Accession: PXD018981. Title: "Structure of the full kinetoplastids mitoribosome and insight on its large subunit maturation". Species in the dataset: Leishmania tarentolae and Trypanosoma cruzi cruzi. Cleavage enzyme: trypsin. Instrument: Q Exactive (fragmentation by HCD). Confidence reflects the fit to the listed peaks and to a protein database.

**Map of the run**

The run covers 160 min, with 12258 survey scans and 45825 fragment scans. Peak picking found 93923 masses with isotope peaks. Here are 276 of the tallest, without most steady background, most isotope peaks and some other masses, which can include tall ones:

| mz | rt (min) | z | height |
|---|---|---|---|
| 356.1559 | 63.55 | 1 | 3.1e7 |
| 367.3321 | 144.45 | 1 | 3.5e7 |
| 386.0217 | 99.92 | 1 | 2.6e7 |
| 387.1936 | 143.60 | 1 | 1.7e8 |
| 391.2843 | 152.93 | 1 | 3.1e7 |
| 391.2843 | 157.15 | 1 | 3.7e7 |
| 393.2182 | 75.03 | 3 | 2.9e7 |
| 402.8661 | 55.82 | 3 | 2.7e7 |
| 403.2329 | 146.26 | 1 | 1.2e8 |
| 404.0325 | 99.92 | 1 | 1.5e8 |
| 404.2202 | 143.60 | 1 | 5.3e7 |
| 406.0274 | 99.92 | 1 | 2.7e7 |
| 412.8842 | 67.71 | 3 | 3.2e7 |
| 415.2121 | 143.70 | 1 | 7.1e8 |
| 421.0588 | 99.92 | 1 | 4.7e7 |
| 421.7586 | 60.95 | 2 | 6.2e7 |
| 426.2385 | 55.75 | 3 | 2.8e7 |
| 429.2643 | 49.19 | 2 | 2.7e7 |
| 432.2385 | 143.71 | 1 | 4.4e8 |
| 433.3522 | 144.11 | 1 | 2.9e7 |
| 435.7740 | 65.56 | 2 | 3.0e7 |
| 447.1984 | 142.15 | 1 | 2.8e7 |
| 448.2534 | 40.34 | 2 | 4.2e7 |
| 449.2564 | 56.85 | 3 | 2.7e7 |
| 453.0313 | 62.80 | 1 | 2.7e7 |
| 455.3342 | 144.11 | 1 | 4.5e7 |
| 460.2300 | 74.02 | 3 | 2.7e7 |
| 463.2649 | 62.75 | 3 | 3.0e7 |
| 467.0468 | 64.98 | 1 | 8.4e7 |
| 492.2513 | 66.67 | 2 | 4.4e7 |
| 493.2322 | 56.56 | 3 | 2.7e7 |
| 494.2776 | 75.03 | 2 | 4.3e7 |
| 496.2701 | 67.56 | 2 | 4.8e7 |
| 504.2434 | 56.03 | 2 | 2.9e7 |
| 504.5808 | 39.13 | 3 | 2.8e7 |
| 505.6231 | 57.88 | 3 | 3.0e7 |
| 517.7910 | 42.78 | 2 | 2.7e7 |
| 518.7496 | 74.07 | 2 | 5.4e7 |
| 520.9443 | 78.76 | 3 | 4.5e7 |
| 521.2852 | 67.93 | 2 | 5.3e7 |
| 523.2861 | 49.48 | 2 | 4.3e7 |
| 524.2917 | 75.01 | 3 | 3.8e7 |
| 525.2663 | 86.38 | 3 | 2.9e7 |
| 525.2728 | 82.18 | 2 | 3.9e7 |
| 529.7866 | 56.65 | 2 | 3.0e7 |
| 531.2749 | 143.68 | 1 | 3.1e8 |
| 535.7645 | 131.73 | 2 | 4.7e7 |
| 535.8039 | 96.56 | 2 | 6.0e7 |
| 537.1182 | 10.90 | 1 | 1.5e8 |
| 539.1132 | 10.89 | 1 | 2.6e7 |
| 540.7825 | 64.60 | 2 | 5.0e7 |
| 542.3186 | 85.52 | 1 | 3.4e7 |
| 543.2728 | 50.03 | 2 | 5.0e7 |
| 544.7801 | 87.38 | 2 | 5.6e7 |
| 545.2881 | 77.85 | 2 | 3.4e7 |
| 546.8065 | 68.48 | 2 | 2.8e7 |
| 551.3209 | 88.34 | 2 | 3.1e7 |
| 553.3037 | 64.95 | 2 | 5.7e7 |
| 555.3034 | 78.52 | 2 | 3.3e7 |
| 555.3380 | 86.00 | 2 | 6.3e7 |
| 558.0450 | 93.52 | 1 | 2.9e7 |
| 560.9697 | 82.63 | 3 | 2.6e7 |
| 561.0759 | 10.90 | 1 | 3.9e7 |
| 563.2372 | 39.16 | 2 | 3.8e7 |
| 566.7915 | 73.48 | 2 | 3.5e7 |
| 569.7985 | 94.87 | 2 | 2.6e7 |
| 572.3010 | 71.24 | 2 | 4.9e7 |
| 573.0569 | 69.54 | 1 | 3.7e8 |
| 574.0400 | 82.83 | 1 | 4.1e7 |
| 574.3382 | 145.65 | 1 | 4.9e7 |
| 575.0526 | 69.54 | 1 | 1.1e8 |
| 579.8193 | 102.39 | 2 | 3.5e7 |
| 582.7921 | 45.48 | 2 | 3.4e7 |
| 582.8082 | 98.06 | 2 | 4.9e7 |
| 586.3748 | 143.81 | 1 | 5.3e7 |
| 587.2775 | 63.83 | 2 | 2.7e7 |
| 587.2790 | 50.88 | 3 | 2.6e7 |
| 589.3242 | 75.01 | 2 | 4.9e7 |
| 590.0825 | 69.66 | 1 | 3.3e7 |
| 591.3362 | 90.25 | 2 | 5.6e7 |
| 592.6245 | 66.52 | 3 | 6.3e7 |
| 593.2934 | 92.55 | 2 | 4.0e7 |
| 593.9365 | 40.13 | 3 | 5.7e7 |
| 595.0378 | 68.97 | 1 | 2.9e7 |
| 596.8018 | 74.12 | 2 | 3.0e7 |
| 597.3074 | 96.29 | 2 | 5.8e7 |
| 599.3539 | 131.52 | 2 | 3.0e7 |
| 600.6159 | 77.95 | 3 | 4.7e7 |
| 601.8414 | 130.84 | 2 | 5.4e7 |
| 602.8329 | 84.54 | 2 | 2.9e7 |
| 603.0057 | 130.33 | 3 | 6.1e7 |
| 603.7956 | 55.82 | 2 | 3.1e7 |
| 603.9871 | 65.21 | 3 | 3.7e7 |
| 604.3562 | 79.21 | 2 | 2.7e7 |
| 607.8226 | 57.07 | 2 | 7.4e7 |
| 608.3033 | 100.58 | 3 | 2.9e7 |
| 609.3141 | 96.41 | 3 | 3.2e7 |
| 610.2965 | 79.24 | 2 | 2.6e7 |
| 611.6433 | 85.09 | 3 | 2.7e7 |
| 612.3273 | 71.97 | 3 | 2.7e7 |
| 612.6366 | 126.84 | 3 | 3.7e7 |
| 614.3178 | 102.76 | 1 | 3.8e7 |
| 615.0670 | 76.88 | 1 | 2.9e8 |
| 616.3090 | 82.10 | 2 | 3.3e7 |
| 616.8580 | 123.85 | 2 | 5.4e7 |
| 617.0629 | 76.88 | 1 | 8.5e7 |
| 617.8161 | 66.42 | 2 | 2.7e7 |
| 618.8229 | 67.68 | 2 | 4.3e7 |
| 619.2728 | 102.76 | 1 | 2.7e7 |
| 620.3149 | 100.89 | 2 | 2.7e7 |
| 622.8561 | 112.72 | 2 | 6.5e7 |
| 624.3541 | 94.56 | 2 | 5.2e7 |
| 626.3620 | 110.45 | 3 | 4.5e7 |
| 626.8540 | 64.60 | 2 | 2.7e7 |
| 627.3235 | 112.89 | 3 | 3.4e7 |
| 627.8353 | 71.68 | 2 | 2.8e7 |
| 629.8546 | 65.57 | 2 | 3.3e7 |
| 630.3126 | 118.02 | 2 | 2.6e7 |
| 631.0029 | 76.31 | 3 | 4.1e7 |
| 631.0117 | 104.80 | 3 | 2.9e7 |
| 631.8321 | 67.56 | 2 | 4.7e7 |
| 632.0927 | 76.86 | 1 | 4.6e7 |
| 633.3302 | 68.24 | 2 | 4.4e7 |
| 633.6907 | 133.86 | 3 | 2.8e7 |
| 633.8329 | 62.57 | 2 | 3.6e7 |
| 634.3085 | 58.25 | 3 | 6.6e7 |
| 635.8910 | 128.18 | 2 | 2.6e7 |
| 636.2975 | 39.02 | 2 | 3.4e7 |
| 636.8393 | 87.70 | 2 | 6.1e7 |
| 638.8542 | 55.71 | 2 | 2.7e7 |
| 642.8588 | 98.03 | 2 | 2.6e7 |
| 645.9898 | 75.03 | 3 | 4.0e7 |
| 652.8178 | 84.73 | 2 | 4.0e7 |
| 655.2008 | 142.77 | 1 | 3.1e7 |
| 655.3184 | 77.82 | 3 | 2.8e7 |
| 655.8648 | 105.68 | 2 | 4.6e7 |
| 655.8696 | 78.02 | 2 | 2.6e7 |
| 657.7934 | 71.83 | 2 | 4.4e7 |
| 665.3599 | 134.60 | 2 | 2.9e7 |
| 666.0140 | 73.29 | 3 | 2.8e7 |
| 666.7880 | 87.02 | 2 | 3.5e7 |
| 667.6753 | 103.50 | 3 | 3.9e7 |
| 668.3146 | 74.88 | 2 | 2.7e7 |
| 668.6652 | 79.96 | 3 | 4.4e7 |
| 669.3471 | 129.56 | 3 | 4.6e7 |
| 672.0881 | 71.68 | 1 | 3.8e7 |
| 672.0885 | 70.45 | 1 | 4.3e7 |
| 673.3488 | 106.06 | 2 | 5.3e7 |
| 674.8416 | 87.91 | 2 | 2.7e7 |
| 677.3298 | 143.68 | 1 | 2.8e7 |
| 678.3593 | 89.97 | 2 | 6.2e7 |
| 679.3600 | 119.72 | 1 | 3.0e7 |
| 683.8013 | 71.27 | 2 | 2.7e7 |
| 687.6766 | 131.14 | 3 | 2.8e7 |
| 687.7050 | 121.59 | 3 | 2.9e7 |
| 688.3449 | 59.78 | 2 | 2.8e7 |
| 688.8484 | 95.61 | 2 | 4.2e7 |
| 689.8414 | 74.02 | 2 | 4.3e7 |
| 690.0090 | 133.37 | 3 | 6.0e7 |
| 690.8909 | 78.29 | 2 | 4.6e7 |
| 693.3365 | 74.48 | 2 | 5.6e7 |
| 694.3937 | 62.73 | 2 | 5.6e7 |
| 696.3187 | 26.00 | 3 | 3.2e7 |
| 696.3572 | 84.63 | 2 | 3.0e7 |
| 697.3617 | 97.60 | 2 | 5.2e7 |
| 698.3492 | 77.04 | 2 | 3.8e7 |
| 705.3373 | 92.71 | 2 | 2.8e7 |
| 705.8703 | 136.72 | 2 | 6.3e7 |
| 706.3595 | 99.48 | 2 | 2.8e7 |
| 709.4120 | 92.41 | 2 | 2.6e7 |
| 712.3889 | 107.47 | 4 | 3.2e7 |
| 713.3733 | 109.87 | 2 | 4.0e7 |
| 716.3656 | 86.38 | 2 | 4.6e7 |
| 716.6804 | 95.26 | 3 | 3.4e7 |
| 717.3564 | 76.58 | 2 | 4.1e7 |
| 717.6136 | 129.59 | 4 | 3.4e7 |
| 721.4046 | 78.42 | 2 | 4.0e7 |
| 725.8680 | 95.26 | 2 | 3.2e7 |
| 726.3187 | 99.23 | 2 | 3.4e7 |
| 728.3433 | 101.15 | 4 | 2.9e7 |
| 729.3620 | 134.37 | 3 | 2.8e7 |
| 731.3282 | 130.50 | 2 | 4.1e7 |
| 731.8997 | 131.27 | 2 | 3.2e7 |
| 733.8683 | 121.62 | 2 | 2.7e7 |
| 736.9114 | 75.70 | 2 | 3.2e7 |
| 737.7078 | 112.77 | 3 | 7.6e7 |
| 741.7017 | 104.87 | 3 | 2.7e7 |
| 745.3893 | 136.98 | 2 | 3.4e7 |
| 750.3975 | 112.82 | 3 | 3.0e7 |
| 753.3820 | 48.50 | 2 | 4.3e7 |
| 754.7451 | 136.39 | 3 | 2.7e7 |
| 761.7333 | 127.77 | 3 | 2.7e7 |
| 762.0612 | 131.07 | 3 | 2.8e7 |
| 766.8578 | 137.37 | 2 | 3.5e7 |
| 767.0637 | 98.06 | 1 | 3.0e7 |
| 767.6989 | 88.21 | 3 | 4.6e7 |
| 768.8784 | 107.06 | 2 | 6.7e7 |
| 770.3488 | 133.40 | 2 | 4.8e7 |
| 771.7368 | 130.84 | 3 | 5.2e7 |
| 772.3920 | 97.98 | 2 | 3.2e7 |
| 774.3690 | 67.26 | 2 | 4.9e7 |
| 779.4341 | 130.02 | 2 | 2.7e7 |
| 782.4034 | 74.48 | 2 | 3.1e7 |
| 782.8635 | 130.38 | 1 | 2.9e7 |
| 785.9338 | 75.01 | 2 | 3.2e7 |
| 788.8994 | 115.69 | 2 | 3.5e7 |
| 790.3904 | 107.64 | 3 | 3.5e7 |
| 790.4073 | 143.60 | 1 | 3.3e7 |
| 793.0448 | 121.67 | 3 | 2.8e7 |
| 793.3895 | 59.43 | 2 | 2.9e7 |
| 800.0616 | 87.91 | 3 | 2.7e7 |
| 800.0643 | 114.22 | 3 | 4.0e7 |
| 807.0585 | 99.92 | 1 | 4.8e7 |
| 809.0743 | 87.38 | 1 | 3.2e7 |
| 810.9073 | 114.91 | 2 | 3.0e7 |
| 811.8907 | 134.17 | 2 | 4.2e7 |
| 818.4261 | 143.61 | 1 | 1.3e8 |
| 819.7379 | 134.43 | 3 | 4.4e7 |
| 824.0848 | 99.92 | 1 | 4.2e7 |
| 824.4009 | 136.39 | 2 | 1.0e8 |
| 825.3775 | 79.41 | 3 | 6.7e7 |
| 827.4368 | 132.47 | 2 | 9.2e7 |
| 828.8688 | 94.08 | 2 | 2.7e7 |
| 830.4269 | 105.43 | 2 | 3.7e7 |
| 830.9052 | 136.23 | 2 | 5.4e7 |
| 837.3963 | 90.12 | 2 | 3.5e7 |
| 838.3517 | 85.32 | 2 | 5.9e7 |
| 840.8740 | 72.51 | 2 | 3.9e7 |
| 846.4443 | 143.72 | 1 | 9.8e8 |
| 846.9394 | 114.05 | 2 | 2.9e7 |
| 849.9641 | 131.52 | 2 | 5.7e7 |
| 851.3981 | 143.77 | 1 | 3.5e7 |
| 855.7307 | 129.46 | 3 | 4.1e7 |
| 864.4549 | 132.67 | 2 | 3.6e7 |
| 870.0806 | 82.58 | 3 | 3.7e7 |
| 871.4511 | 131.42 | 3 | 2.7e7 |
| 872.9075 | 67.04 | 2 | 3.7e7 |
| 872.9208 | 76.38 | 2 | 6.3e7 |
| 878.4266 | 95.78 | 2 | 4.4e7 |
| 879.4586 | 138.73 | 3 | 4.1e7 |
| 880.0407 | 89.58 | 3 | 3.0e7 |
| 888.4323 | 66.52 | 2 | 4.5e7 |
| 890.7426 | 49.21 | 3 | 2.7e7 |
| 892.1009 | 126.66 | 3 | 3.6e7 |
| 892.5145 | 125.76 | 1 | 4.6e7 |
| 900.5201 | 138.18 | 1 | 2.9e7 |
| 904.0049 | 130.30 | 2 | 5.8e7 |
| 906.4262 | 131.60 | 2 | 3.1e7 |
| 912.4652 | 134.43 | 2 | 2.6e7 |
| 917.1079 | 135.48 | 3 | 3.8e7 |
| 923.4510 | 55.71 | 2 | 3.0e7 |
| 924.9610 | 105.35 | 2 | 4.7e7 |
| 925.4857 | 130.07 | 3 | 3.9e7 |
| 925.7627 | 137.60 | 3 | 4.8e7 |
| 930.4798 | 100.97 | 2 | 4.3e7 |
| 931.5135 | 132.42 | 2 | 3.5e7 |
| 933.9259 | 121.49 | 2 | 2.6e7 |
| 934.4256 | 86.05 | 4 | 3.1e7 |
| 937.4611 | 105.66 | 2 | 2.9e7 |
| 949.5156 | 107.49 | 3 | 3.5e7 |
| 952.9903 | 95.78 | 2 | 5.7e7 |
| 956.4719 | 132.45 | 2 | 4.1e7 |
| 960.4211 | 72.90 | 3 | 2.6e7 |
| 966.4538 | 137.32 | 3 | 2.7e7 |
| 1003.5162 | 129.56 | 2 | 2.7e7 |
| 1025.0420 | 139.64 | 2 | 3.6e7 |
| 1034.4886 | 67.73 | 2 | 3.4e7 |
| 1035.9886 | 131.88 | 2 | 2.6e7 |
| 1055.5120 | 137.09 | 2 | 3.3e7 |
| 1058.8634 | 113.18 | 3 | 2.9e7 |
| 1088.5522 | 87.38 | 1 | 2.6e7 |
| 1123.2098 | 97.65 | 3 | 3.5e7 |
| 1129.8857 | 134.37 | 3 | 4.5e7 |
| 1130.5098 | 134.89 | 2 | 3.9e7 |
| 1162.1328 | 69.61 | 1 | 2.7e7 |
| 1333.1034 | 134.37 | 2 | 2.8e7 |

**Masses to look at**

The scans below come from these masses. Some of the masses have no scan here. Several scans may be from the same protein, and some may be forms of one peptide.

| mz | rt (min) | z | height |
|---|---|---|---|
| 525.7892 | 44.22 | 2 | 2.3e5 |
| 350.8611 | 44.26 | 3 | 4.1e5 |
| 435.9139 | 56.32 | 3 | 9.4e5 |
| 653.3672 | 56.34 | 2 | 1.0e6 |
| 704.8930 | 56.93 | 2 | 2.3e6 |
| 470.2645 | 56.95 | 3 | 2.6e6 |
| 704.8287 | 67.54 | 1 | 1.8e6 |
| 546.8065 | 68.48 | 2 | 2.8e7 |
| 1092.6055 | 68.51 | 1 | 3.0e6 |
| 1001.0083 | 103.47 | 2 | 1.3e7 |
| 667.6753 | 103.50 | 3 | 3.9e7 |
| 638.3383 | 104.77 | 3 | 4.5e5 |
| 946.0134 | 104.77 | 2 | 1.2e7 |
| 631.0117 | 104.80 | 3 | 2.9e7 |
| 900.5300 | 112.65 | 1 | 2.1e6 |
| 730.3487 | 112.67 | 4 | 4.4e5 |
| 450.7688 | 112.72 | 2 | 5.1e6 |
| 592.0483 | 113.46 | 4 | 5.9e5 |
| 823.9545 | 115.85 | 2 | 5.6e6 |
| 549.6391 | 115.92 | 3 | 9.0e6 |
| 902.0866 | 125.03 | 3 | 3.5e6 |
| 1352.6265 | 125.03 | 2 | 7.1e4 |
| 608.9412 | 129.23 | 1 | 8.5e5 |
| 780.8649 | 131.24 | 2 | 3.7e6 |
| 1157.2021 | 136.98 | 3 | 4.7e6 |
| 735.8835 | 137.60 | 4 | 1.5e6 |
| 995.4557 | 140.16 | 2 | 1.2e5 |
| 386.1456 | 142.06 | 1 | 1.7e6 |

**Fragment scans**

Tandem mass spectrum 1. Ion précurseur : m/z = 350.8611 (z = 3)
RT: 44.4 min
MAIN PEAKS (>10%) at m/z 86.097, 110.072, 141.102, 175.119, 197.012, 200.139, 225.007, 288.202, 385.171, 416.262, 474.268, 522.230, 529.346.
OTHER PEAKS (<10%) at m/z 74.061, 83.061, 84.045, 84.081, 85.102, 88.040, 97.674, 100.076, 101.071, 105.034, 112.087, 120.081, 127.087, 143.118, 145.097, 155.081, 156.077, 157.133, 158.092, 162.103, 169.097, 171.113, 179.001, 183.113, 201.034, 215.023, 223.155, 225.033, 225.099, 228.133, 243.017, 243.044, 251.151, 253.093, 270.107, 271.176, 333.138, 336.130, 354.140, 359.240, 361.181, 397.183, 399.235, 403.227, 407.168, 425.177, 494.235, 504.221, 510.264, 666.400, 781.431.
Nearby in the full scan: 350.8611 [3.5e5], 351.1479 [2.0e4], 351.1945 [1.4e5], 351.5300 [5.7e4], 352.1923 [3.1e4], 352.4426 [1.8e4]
Possible sequences:
1) PATDHLGAIR [0.99]
Peaks accounted for: 74.061: T immonium, 86.097: L/I immonium, 88.040: D immonium, 110.072: H immonium, 112.087: R-NH3 immonium, 141.102: a2, 143.118: LG-CO internal, 158.092: y1-NH3, 169.097: b2, 171.113: LG internal, 175.119: y1, 223.155: HL-CO internal, 225.099: DH-CO internal, 251.151: HL internal, 253.093: DH internal, 271.176: y2-NH3, 288.202: y2, 336.130: TDH-H2O internal, 354.140: TDH internal, 359.240: y3, 385.171: b4, 399.235: y4-NH3, 416.262: y4, 425.177: ATDH internal, 494.235: a5, 504.221: b5-H2O, 522.230: b5, 529.346: y5, 666.400: y6, 781.431: y7

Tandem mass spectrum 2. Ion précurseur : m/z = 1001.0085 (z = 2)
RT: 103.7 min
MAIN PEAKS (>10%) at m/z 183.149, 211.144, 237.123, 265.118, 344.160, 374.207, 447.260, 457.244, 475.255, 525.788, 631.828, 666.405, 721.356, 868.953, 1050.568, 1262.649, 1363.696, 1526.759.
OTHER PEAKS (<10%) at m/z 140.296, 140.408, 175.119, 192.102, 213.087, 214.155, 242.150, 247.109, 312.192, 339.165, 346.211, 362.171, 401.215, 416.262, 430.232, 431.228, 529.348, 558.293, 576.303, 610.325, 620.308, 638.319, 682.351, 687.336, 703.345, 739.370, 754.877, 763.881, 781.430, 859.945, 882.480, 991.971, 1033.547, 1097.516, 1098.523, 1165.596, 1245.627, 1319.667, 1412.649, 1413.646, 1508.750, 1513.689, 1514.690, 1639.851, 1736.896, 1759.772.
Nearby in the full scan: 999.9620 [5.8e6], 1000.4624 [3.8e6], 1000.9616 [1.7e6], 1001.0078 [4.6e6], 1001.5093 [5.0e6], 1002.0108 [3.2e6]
Compared with scan 1, the neutral mass is about 950.44 Da heavier. Recurring here: scan 1's y1, y4, y5, y6 and y7.
Possible sequences:
1) YTPIYTPDPATDHLGAIR [0.99]
Peaks accounted for: 175.119: y1, 183.149: PI-CO internal, 211.144: PI internal, 213.087: PD internal, 237.123: a2, 242.150: LGA internal, 247.109: b2-H2O, 265.118: b2, 312.192: TPI internal, 344.160: b3-H2O, 362.171: b3, 374.207: PIY internal, 416.262: y4, 447.260: a4, 457.244: b4-H2O, 475.255: b4, 525.788: y10 2+, 529.348: y5, 610.325: a5, 620.308: b5-H2O, 631.828: y12 2+, 638.319: b5, 666.405: y6, 682.351: y13 2+, 687.336: PIYTPD internal, 721.356: b6-H2O, 739.370: b6, 754.877: y14-H2O 2+, 763.881: y14 2+, 781.430: y7, 859.945: y16-H2O 2+, 868.953: y16 2+, 882.480: y8, 1033.547: y10-NH3, 1050.568: y10, 1165.596: y11, 1245.627: y12-NH3, 1262.649: y12, 1363.696: y13, 1508.750: y14-H2O, 1526.759: y14, 1639.851: y15, 1736.896: y16

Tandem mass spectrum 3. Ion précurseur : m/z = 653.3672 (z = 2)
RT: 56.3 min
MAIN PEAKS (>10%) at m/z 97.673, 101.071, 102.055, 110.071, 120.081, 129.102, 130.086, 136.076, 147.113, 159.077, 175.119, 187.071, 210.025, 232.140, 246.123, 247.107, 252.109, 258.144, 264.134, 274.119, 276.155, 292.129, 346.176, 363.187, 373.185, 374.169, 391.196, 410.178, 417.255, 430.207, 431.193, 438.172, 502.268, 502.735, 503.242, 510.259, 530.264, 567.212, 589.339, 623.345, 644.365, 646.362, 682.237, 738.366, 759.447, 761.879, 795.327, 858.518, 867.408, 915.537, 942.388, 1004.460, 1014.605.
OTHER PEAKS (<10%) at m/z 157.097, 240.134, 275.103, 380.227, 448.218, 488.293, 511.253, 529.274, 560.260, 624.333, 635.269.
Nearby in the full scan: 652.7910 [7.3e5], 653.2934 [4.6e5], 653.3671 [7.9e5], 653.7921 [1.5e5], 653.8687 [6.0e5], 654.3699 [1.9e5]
Possible sequences:
1) QYVGVLGTAGKGR [0.99]
Peaks accounted for: 101.071: a1, 129.102: VG-CO internal, 136.076: Y immonium, 157.097: VG internal, 159.077: GT internal, 175.119: y1, 232.140: y2, 264.134: a2, 274.119: b2-H2O, 275.103: b2-NH3, 292.129: b2, 373.185: b3-H2O, 374.169: b3-NH3, 380.227: y8 2+, 391.196: b3, 417.255: y4, 430.207: b4-H2O, 431.193: b4-NH3, 448.218: b4, 488.293: y5, 529.274: b5-H2O, 530.264: b5-NH3, 589.339: y6, 644.365: prec-H2O 2+, 646.362: y7, 759.447: y8, 858.518: y9, 915.537: y10, 1014.605: y11

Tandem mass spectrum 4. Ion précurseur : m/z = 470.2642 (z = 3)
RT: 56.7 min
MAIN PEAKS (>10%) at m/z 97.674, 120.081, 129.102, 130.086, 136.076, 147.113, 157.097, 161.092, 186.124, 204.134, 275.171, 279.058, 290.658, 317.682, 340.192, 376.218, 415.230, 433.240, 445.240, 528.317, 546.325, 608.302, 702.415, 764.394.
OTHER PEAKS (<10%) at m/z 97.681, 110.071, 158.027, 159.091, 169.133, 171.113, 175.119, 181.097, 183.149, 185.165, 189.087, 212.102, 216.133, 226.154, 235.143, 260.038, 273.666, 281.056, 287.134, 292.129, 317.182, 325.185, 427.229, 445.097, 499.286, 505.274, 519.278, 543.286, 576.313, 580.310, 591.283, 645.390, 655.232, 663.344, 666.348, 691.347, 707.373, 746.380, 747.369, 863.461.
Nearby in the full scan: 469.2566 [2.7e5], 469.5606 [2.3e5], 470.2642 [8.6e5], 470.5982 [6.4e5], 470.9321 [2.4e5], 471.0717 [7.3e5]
Possible sequences:
1) TSKQYVGVLGTAGK [0.99]
Peaks accounted for: 129.102: y1-H2O, 130.086: y1-NH3, 136.076: Y immonium, 147.113: y1, 157.097: VG internal, 161.092: a2, 171.113: LG internal, 186.124: y2-H2O, 189.087: b2, 204.134: y2, 216.133: SK internal, 273.666: y6 2+, 275.171: y3, 287.134: GTAG internal, 292.129: QY internal, 317.182: b3, 376.218: y4, 415.230: y5-H2O, 427.229: b4-H2O, 433.240: y5, 445.240: b4, 528.317: y6-H2O, 546.325: y6, 580.310: a5, 608.302: b5, 645.390: y7, 702.415: y8, 707.373: b6, 746.380: b7-H2O, 747.369: b7-NH3, 764.394: b7, 863.461: b8

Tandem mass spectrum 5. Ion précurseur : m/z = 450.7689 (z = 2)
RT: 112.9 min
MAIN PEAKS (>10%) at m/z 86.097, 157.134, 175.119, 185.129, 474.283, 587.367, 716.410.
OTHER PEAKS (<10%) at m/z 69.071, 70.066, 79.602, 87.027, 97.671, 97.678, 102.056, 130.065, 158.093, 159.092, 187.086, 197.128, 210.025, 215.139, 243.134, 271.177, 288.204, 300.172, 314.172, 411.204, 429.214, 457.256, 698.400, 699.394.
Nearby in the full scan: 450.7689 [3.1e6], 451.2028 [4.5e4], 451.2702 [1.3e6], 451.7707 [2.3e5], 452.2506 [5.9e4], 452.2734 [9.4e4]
Possible sequences:
1) AIELWLR [0.80]
2) another sequence or form [0.20]
Peaks accounted for: 86.097: L/I immonium, 102.056: E immonium, 157.134: a2, 158.093: y1-NH3, 159.092: W immonium, 175.119: y1, 185.129: b2, 215.139: IE-CO internal, 243.134: IE internal, 271.177: y2-NH3, 288.204: y2, 300.172: LW internal, 314.172: b3, 411.204: ELW-H2O internal, 429.214: ELW internal, 457.256: y3-NH3, 474.283: y3, 587.367: y4, 698.400: y5-H2O, 716.410: y5

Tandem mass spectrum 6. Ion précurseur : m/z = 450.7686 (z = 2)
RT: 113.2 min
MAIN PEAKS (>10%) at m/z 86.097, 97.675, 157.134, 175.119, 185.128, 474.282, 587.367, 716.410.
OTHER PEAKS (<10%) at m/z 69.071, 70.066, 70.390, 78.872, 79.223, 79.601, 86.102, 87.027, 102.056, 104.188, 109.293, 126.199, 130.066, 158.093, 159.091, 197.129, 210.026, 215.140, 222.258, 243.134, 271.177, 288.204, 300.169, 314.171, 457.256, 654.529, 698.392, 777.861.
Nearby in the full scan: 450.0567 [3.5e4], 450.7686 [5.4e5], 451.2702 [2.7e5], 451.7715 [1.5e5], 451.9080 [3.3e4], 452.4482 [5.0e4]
Possible sequences:
1) AIELWLR [0.99]
Peaks accounted for: 86.097: L/I immonium, 102.056: E immonium, 157.134: a2, 158.093: y1-NH3, 159.091: W immonium, 175.119: y1, 185.128: b2, 215.140: IE-CO internal, 243.134: IE internal, 271.177: y2-NH3, 288.204: y2, 300.169: LW internal, 314.171: b3, 457.256: y3-NH3, 474.282: y3, 587.367: y4, 716.410: y5

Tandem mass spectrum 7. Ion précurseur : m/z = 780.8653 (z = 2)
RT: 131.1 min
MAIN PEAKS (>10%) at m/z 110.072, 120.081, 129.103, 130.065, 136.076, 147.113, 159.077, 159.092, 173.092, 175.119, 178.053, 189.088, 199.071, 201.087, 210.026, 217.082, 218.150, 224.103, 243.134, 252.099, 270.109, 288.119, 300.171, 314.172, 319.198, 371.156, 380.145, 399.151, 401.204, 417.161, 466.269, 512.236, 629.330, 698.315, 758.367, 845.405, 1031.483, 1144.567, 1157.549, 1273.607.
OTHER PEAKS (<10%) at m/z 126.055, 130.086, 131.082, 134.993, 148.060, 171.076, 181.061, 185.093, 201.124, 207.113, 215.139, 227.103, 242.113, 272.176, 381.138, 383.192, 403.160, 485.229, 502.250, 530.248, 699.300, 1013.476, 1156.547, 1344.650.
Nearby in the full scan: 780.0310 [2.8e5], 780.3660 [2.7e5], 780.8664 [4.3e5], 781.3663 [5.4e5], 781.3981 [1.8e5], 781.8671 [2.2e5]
Possible sequences:
1) ESAELWSEYFTAK [0.99]
Peaks accounted for: 120.081: F immonium, 129.103: y1-H2O, 130.086: y1-NH3, 131.082: SA-CO internal, 136.076: Y immonium, 147.113: y1, 159.077: SA internal, 159.092: W immonium, 173.092: TA internal, 189.088: a2, 199.071: b2-H2O, 201.087: AE internal, 201.124: y2-NH3, 215.139: EL-CO internal, 217.082: b2, 218.150: y2, 243.134: EL internal, 270.109: b3-H2O, 272.176: LW-CO internal, 288.119: b3, 300.171: LW internal, 314.172: AEL internal, 319.198: y3, 380.145: SEY internal, 399.151: b4-H2O, 401.204: SAEL internal, 403.160: WSE internal, 417.161: b4, 466.269: y4, 502.250: a5, 512.236: b5-H2O, 530.248: b5, 629.330: y5, 698.315: b6-H2O, 758.367: y6, 845.405: y7, 1013.476: y8-H2O, 1031.483: y8, 1144.567: y9, 1273.607: y10, 1344.650: y11

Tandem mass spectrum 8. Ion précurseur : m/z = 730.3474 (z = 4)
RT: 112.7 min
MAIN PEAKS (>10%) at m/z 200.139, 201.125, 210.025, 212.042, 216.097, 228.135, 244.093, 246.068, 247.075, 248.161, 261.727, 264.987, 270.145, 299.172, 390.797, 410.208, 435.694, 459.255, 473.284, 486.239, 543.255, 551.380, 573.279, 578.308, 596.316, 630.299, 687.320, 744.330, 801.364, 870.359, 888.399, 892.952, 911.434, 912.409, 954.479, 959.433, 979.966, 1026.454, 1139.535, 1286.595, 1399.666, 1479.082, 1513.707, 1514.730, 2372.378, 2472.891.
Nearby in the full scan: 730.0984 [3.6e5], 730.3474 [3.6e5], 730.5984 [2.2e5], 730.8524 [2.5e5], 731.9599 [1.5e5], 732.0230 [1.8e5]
Possible sequences:
1) GRGSGASGGGGSASSSLANLFLDEADHPNTK via the M+1 peak [0.98]
Peaks accounted for: 200.139: NL-CO internal, 201.125: SL internal, 216.097: NT internal, 228.135: NL internal, 248.161: y2, 299.172: LAN internal, 435.694: b12-H2O 2+, 459.255: y4, 486.239: b6, 573.279: b7, 578.308: y5-H2O, 596.316: y5, 630.299: b8, 687.320: b9, 744.330: b10, 801.364: b11, 888.399: b12, 892.952: y16 2+, 911.434: y8, 959.433: b13, 979.966: y18 2+, 1026.454: y9, 1139.535: y10, 1286.595: y11, 1399.666: y12, 1513.707: y13

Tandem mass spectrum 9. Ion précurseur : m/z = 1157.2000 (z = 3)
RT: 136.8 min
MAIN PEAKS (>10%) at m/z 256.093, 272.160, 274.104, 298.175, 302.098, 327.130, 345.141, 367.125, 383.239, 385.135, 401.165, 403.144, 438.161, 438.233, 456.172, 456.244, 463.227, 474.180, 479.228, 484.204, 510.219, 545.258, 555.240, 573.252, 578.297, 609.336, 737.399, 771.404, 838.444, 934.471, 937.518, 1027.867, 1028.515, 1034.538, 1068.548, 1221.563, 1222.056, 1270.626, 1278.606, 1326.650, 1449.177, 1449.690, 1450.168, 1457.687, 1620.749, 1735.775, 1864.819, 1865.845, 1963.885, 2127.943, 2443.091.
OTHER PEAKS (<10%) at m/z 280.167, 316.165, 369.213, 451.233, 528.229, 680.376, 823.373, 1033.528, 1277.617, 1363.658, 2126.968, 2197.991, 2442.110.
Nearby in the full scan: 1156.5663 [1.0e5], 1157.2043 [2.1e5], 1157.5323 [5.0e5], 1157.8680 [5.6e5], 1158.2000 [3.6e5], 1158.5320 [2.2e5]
Possible sequences:
1) VEGDTAPLSASPFAYVEDYMGSNMVTGAPEHVK [0.99]
Peaks accounted for: 256.093: GDT-H2O internal, 272.160: LSA internal, 274.104: GDT internal, 280.167: PLS-H2O internal, 298.175: PLS internal, 302.098: EGD internal, 316.165: PFA internal, 345.141: GDTA internal, 369.213: APLS internal, 383.239: y3, 401.165: b4, 403.144: EGDT internal, 456.244: PLSAS internal, 463.227: PEHV internal, 479.228: PFAY internal, 484.204: b5-H2O, 545.258: a6, 555.240: b6-H2O, 573.252: b6, 578.297: PFAYV internal, 609.336: y5, 680.376: y6, 737.399: y7, 838.444: y8, 937.518: y9, 1068.548: y10, 1221.563: y22 2+, 1222.056: y22 2+ 13C, 1326.650: y13, 1449.177: y27 2+, 1449.690: y27 2+ 13C, 1457.687: y14, 1620.749: y15, 1735.775: y16, 1864.819: y17, 1963.885: y18, 2126.968: y19, 2197.991: y20, 2442.110: y22

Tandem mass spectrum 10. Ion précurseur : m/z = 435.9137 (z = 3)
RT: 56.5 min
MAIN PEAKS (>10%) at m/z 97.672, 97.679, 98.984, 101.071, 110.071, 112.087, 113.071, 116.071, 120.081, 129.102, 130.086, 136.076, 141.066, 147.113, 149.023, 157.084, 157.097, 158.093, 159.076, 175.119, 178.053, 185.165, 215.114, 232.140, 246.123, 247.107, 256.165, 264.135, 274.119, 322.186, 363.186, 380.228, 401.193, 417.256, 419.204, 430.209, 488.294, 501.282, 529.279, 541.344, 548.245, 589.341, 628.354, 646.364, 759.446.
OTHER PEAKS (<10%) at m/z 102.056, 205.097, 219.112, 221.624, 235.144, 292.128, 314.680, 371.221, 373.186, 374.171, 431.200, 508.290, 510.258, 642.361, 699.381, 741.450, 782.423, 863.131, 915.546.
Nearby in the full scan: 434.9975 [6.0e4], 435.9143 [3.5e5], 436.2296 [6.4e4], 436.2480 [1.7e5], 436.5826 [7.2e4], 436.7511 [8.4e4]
The same neutral mass as scan 3, at another charge and at about the same time. The peaks in common include scan 3's y1, y2, y4, y5, y6, y7, y8 and y8 2+.
Possible sequences:
1) QYVGVLGTAGKGR [0.99]
Peaks accounted for: 101.071: a1, 112.087: R-NH3 immonium, 129.102: VG-CO internal, 136.076: Y immonium, 141.066: GT-H2O internal, 157.097: VG internal, 158.093: y1-NH3, 159.076: GT internal, 175.119: y1, 215.114: y2-NH3, 232.140: y2, 256.165: VGV internal, 264.135: a2, 274.119: b2-H2O, 292.128: b2, 314.680: y7-H2O 2+, 371.221: y8-H2O 2+, 373.186: b3-H2O, 374.171: b3-NH3, 380.228: y8 2+, 417.256: y4, 430.209: b4-H2O, 488.294: y5, 529.279: b5-H2O, 589.341: y6, 628.354: y7-H2O, 642.361: b6-H2O, 646.364: y7, 699.381: b7-H2O, 759.446: y8

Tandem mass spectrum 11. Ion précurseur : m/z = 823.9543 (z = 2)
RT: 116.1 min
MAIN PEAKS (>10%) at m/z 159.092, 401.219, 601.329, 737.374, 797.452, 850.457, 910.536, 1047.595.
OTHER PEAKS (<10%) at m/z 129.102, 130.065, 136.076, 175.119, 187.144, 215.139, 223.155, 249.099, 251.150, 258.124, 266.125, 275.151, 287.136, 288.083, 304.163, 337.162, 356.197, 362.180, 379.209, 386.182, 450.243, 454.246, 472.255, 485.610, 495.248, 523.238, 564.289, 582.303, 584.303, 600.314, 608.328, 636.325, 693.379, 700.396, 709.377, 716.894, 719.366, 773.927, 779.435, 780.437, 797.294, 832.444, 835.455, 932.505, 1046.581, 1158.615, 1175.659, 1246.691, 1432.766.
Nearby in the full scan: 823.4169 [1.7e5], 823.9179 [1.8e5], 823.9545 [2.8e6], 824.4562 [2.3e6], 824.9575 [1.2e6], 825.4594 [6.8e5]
Possible sequences:
1) TLWAQHIPVPSLER [0.99]
Peaks accounted for: 159.092: W immonium, 175.119: y1, 187.144: a2, 215.139: b2, 223.155: HI-CO internal, 251.150: HI internal, 258.124: WA internal, 266.125: QH internal, 287.136: y2-NH3, 304.163: y2, 337.162: AQH internal, 379.209: QHI internal, 386.182: WAQ internal, 401.219: b3, 450.243: AQHI internal, 454.246: b4-H2O, 472.255: b4, 523.238: WAQH internal, 582.303: b5-H2O, 584.303: y5-NH3, 600.314: b5, 601.329: y5, 700.396: y6, 709.377: a6, 716.894: y12 2+, 719.366: b6-H2O, 737.374: b6, 779.435: y7-H2O, 797.452: y7, 832.444: b7-H2O, 850.457: b7, 910.536: y8, 1046.581: b9, 1047.595: y9, 1175.659: y10, 1246.691: y11, 1432.766: y12

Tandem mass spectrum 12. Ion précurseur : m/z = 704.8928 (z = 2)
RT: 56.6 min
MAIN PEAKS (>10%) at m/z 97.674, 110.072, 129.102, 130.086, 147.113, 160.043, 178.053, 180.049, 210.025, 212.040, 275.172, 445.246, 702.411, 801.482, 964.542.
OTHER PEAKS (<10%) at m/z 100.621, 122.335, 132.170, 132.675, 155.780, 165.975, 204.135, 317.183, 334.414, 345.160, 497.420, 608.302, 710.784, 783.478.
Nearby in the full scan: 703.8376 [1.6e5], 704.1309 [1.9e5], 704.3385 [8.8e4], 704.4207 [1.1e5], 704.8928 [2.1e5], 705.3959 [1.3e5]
The same neutral mass as scan 4, at another charge and at about the same time. The peaks in common include that scan's b3, b4, b5, y1, y2, y3 and y8.
Possible sequences:
1) TSKQYVGVLGTAGK [0.99]
Peaks accounted for: 129.102: y1-H2O, 130.086: y1-NH3, 147.113: y1, 204.135: y2, 275.172: y3, 317.183: b3, 445.246: b4, 608.302: b5, 702.411: y8, 783.478: y9-H2O, 801.482: y9, 964.542: y10

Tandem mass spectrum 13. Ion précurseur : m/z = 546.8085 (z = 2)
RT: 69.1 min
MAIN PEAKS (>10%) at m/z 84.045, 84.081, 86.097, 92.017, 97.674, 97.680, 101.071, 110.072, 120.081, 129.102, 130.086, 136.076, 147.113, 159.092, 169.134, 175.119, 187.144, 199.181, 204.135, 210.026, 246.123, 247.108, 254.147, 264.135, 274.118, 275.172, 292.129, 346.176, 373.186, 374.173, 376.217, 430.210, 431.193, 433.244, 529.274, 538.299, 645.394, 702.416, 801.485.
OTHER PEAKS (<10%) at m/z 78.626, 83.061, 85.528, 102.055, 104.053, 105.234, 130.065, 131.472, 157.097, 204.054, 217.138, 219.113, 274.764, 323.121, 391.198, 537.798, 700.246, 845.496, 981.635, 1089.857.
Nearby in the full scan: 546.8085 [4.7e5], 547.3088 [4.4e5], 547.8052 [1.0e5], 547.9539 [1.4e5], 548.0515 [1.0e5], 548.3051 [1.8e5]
Relative to scan 10, this peptide measures about 213.12 Da lighter. The peaks in common include that scan's b2. Shifted by that mass: that scan's y4 to 204.135 (y2 here), y5 to 275.172 (y3 here), y6 to 376.217 (y4 here), y7 to 433.244 (y5 here).
Possible sequences:
1) QYVGVLGTAGK [0.99]
Peaks accounted for: 84.045: Q-NH3 immonium, 84.081: K-NH3 immonium, 86.097: L/I immonium, 101.071: a1, 129.102: y1-H2O, 130.086: y1-NH3, 136.076: Y immonium, 147.113: y1, 157.097: VG internal, 204.135: y2, 264.135: a2, 274.118: b2-H2O, 275.172: y3, 292.129: b2, 373.186: b3-H2O, 374.173: b3-NH3, 376.217: y4, 391.198: b3, 430.210: b4-H2O, 431.193: b4-NH3, 433.244: y5, 529.274: b5-H2O, 537.798: prec-H2O 2+, 538.299: prec-NH3 2+, 645.394: y7, 702.416: y8, 801.485: y9

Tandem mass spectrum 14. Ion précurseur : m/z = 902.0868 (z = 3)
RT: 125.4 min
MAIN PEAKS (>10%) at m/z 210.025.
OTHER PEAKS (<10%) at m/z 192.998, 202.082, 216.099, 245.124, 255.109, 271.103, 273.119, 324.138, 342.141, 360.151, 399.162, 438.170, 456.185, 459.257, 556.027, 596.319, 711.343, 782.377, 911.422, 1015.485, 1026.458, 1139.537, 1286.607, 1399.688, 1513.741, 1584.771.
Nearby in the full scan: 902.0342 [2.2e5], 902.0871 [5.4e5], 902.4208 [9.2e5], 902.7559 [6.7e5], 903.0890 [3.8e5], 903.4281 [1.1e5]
Possible sequences:
1) GSGASGGGGSASSSLANLFLDEADHPNTK [0.99]
Peaks accounted for: 202.082: b3, 216.099: SGA internal, 245.124: a4, 255.109: b4-H2O, 273.119: b4, 342.141: b5-H2O, 360.151: b5, 399.162: b6-H2O, 456.185: b7-H2O, 459.257: y4, 596.319: y5, 711.343: y6, 782.377: y7, 911.422: y8, 1015.485: y19 2+, 1026.458: y9, 1139.537: y10, 1286.607: y11, 1399.688: y12, 1513.741: y13, 1584.771: y14

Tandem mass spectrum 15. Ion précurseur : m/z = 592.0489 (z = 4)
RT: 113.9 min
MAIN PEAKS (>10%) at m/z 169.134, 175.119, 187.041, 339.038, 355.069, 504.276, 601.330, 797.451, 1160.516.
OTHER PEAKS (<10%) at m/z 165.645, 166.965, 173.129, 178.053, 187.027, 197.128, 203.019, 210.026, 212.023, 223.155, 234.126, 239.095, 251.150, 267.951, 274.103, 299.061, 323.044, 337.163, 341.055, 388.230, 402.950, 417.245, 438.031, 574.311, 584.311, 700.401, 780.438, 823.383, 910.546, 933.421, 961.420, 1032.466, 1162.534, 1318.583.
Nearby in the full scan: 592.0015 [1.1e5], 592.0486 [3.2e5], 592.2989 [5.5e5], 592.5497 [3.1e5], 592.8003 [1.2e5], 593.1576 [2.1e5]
Compared with scan 11, this peptide measures about 718.27 Da heavier. The peaks in common include that scan's y1, y5, y6 and y7. Shifted by that mass: scan 11's b5 to 1318.583 (b11 here).
Possible sequences:
1) SADEC[+57.0215]RTLWAQHIPVPSLER [0.99]
Peaks accounted for: 169.134: PV-CO internal, 175.119: y1, 197.128: PV internal, 223.155: HI-CO internal, 251.150: HI internal, 274.103: b3, 337.163: AQH internal, 417.245: y3, 504.276: y4, 601.330: y5, 700.401: y6, 797.451: y7, 1318.583: b11

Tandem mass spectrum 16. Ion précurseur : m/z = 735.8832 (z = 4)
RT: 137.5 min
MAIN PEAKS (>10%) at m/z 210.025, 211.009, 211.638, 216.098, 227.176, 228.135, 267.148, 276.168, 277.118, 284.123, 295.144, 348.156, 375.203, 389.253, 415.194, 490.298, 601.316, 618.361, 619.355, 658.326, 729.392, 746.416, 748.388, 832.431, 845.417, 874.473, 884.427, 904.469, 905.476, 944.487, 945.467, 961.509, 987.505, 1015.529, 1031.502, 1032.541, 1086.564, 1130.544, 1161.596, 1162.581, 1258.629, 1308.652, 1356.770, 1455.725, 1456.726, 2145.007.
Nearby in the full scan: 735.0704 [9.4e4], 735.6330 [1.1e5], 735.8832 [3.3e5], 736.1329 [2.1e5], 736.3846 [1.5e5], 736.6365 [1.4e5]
Possible sequences:
1) LLWGGTAKPDAFVQFFEASQQQTLTR via the M+1 peak [0.90]
Peaks accounted for: 216.098: SQ internal, 227.176: b2, 228.135: VQ internal, 267.148: FF-CO internal, 276.168: y2, 277.118: FE internal, 284.123: PDA internal, 295.144: FF internal, 348.156: FEA internal, 375.203: FVQ internal, 389.253: y3, 415.194: ASQQ internal, 490.298: y4, 618.361: y5, 729.392: y6-NH3, 746.416: y6, 874.473: y7, 944.487: y8-NH3, 961.509: y8, 1015.529: y9-NH3, 1032.541: y9, 1161.596: y10, 1308.652: y11, 1455.725: y12, 1456.726: y12 13C

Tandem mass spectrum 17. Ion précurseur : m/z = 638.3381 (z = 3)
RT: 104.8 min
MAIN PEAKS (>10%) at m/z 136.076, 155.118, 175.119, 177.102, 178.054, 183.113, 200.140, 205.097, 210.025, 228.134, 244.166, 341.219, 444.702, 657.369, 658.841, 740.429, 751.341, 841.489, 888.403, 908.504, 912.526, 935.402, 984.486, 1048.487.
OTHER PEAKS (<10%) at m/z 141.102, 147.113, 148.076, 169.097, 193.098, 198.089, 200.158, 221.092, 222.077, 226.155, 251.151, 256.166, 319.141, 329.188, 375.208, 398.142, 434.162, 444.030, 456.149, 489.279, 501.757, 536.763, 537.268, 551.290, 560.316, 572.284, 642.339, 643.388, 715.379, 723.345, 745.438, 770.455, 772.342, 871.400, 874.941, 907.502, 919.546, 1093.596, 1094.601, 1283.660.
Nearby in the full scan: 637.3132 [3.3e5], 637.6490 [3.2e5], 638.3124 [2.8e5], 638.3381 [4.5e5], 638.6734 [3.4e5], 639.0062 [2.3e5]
Possible sequences:
1) FGNDPVVHIAALPASVQR with a sodium ion in place of a proton (+21.982 Da) (unlocalised) [0.90]
Peaks accounted for: 175.119: y1, 177.102: a2, 205.097: b2, 256.166: IAA internal, 319.141: b3, 329.188: y6 2+, 444.702: b8 2+, 456.149: b4, 489.279: y4, 536.763: b10 2+, 537.268: b10 2+ 13C, 560.316: y5, 572.284: b11 2+, 657.369: y6, 723.345: a7, 751.341: b7, 770.455: y7, 841.489: y8, 888.403: b8, 912.526: y9

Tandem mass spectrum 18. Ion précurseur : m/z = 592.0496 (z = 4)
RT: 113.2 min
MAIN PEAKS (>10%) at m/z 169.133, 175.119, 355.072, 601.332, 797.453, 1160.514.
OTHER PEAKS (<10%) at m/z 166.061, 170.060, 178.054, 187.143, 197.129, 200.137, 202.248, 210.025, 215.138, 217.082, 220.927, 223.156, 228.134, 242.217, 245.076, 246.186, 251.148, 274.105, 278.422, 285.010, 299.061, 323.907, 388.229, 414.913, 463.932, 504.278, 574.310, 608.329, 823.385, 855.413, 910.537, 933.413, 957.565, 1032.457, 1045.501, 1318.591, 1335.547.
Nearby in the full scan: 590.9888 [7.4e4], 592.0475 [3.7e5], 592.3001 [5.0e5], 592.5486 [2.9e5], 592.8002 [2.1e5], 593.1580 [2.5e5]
Same precursor as scan 15. Recurring here: that scan's b3, b11, y1, y4, y5 and y7.
Possible sequences:
1) SADEC[+57.0215]RTLWAQHIPVPSLER [0.90]
Peaks accounted for: 169.133: PV-CO internal, 175.119: y1, 187.143: TL-CO internal, 197.129: PV internal, 215.138: TL internal, 217.082: DE-CO internal, 245.076: DE internal, 274.105: b3, 504.278: y4, 601.332: y5, 797.453: y7, 910.537: y8, 933.413: b8, 1318.591: b11

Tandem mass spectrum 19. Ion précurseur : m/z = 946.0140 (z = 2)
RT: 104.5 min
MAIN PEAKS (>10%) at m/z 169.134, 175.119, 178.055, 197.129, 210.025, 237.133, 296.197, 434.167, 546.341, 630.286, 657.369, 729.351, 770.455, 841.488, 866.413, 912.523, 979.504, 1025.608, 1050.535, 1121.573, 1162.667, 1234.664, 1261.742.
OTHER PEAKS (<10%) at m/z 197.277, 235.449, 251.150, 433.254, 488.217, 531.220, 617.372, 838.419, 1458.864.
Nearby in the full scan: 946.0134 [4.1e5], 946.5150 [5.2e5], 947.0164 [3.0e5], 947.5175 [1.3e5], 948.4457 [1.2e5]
Relative to scan 17, this peptide measures about 21.98 Da lighter. Recurring here: that scan's y1, y6, y7, y8 and y9. Shifted by that mass: that scan's b4 to 434.167, b7 to 729.351, b8 to 866.413.
Possible sequences:
1) FGNDPVVHIAALPASVQR [0.99]
Peaks accounted for: 169.134: PV-CO internal, 175.119: y1, 197.129: PV internal, 237.133: VH internal, 251.150: HI internal, 296.197: PVV internal, 433.254: PVVH internal, 434.167: b4, 531.220: b5, 546.341: PVVHI internal, 617.372: PVVHIA internal, 630.286: b6, 657.369: y6, 729.351: b7, 770.455: y7, 838.419: a8, 841.488: y8, 866.413: b8, 912.523: y9, 979.504: b9, 1025.608: y10, 1050.535: b10, 1121.573: b11, 1162.667: y11, 1234.664: b12, 1261.742: y12

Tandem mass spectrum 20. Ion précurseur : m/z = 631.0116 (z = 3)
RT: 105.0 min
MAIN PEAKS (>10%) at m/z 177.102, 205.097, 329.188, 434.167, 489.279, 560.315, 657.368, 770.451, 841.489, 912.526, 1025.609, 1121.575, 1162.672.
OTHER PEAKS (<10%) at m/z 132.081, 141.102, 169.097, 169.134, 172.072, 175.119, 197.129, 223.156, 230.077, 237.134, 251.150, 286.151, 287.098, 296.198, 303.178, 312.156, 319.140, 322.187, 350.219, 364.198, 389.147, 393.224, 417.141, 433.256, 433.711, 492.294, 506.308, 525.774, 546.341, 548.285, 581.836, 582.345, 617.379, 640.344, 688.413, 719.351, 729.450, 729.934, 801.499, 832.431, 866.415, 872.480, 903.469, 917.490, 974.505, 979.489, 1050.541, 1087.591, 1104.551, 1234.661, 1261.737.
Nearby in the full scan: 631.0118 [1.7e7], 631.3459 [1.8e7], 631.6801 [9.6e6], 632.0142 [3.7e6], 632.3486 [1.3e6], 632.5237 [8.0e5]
The same neutral mass as scan 19, at another charge and at about the same time. Shared peaks include scan 19's y1, y6, y7, y8, y9, y10, y11 and y12.
Possible sequences:
1) FGNDPVVHIAALPASVQR [0.99]
Peaks accounted for: 141.102: PA-CO internal, 169.097: PA internal, 169.134: PV-CO internal, 172.072: GN internal, 175.119: y1, 177.102: a2, 197.129: PV internal, 205.097: b2, 223.156: HI-CO internal, 230.077: ND internal, 237.134: VH internal, 251.150: HI internal, 286.151: y2-NH3, 287.098: GND internal, 296.198: PVV internal, 303.178: y2, 312.156: DPV internal, 319.140: b3, 322.187: HIA internal, 329.188: y6 2+, 350.219: VHI internal, 393.224: HIAA internal, 417.141: b4-NH3, 433.256: PVVH internal, 433.711: b8 2+, 434.167: b4, 489.279: y4, 525.774: b10 2+, 546.341: PVVHI internal, 560.315: y5, 581.836: y11 2+, 617.379: PVVHIA internal, 640.344: y6-NH3, 657.368: y6, 770.451: y7, 841.489: y8, 866.415: b8, 872.480: y17 2+, 912.526: y9, 1025.609: y10, 1050.541: b10, 1104.551: b11-NH3, 1121.575: b11, 1162.672: y11, 1234.661: b12, 1261.737: y12

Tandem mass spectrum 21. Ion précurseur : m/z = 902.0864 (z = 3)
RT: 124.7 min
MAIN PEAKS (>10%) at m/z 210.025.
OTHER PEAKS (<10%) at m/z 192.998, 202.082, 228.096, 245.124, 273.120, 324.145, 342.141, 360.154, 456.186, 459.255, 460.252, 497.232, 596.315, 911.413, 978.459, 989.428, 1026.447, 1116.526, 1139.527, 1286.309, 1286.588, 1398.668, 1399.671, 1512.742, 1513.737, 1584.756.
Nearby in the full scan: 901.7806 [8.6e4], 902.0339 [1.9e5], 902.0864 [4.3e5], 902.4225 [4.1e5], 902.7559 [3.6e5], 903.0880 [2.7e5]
The same precursor as scan 14. Recurring here: scan 14's y5, y8, y9, y10, y11, y12, y13 and y14.
Possible sequences:
1) GSGASGGGGSASSSLANLFLDEADHPNTK [0.90]
Peaks accounted for: 202.082: b3, 245.124: a4, 273.120: b4, 342.141: b5-H2O, 360.154: b5, 456.186: b7-H2O, 459.255: y4, 596.315: y5, 911.413: y8, 1026.447: y9, 1139.527: y10, 1286.588: y11, 1399.671: y12, 1513.737: y13, 1584.756: y14

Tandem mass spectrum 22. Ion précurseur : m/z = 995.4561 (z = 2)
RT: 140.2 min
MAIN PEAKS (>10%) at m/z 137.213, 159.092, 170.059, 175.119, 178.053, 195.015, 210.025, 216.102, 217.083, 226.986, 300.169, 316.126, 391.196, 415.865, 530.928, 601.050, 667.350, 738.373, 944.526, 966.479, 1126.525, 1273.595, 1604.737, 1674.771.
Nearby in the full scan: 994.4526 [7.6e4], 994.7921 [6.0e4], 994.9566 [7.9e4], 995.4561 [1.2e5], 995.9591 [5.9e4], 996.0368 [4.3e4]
Possible sequences:
1) WEADTLFC[+57.0215]EVAYLSER via the M+1 peak [0.99]
Peaks accounted for: 159.092: W immonium, 175.119: y1, 316.126: b2, 391.196: y3, 667.350: y5, 738.373: y6, 966.479: y8, 1126.525: y9, 1273.595: y10

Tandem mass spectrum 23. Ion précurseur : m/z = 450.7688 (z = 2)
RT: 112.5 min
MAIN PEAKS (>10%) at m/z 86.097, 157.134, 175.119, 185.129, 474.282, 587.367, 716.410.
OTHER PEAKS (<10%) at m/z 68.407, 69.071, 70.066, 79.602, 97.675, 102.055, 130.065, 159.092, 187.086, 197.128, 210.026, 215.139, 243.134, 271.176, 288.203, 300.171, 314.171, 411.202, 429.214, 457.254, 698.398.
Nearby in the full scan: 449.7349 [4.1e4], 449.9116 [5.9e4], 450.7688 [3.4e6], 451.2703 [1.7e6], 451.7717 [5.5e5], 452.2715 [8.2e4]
The same precursor as scan 6. The peaks in common include that scan's b2, b3, y1, y2, y3, y4 and y5.
Possible sequences:
1) AIELWLR [0.85]
2) another sequence or form [0.15]
Peaks accounted for: 86.097: L/I immonium, 102.055: E immonium, 157.134: a2, 159.092: W immonium, 175.119: y1, 185.129: b2, 215.139: IE-CO internal, 243.134: IE internal, 271.176: y2-NH3, 288.203: y2, 300.171: LW internal, 314.171: b3, 411.202: ELW-H2O internal, 429.214: ELW internal, 457.254: y3-NH3, 474.282: y3, 587.367: y4, 698.398: y5-H2O, 716.410: y5

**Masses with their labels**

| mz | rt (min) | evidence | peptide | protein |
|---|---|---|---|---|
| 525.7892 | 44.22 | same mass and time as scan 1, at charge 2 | PATDHLGAIR | Uncharacterized protein (A0A640KGX4) |
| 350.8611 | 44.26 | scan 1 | PATDHLGAIR | Uncharacterized protein (A0A640KGX4) |
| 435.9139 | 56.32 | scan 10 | QYVGVLGTAGKGR | Uncharacterized protein (A0A640KGX4) |
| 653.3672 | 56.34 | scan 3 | QYVGVLGTAGKGR | Uncharacterized protein (A0A640KGX4) |
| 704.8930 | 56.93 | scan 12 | TSKQYVGVLGTAGK | Uncharacterized protein (A0A640KGX4) |
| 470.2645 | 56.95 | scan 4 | TSKQYVGVLGTAGK | Uncharacterized protein (A0A640KGX4) |
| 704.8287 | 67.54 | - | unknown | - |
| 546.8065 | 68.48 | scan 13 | QYVGVLGTAGK | Uncharacterized protein (A0A640KGX4) |
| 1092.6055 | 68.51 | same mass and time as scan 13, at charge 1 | QYVGVLGTAGK | Uncharacterized protein (A0A640KGX4) |
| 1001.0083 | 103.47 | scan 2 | YTPIYTPDPATDHLGAIR | Uncharacterized protein (A0A640KGX4) |
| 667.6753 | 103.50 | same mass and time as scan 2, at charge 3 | YTPIYTPDPATDHLGAIR | Uncharacterized protein (A0A640KGX4) |
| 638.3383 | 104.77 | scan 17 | FGNDPVVHIAALPASVQR with a sodium ion in place of a proton (+21.982 Da) (unlocalised) | Uncharacterized protein (A0A640KGX4) |
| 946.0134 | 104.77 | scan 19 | FGNDPVVHIAALPASVQR | Uncharacterized protein (A0A640KGX4) |
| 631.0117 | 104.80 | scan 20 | FGNDPVVHIAALPASVQR | Uncharacterized protein (A0A640KGX4) |
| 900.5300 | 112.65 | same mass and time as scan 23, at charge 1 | AIELWLR | Uncharacterized protein (A0A640KGX4) |
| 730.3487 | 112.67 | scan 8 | GRGSGASGGGGSASSSLANLFLDEADHPNTK via the M+1 peak | Uncharacterized protein (A0A640KGX4) |
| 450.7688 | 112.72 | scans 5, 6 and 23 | AIELWLR | Uncharacterized protein (A0A640KGX4) |
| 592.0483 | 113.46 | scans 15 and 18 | SADEC[+57.0215]RTLWAQHIPVPSLER | Uncharacterized protein (A0A640KGX4) |
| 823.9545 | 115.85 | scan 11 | TLWAQHIPVPSLER | Uncharacterized protein (A0A640KGX4) |
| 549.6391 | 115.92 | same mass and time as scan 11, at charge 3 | TLWAQHIPVPSLER | Uncharacterized protein (A0A640KGX4) |
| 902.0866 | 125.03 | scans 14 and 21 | GSGASGGGGSASSSLANLFLDEADHPNTK | Uncharacterized protein (A0A640KGX4) |
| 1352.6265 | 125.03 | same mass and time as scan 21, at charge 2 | GSGASGGGGSASSSLANLFLDEADHPNTK | Uncharacterized protein (A0A640KGX4) |
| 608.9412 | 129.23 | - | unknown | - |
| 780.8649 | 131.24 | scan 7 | ESAELWSEYFTAK | Uncharacterized protein (A0A640KGX4) |
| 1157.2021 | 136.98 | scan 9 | VEGDTAPLSASPFAYVEDYMGSNMVTGAPEHVK | Uncharacterized protein (A0A640KGX4) |
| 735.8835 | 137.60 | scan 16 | LLWGGTAKPDAFVQFFEASQQQTLTR via the M+1 peak | Uncharacterized protein (A0A640KGX4) |
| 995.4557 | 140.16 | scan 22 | WEADTLFC[+57.0215]EVAYLSER via the M+1 peak | Uncharacterized protein (A0A640KGX4) |
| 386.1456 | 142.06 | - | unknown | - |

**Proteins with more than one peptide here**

- Scans 1, 2, 3, 4, 6, 7, 8, 9, 10, 11, 12, 13, 14, 15, 16, 17, 18, 19, 20, 21, 22 and 23: 15 peptides of Uncharacterized protein (LtaPh_2209500, A0A640KGX4). These scans cover residues 30-138, 149-209 and 224-249 of its 1214 residues. Scan 5 may belong here too.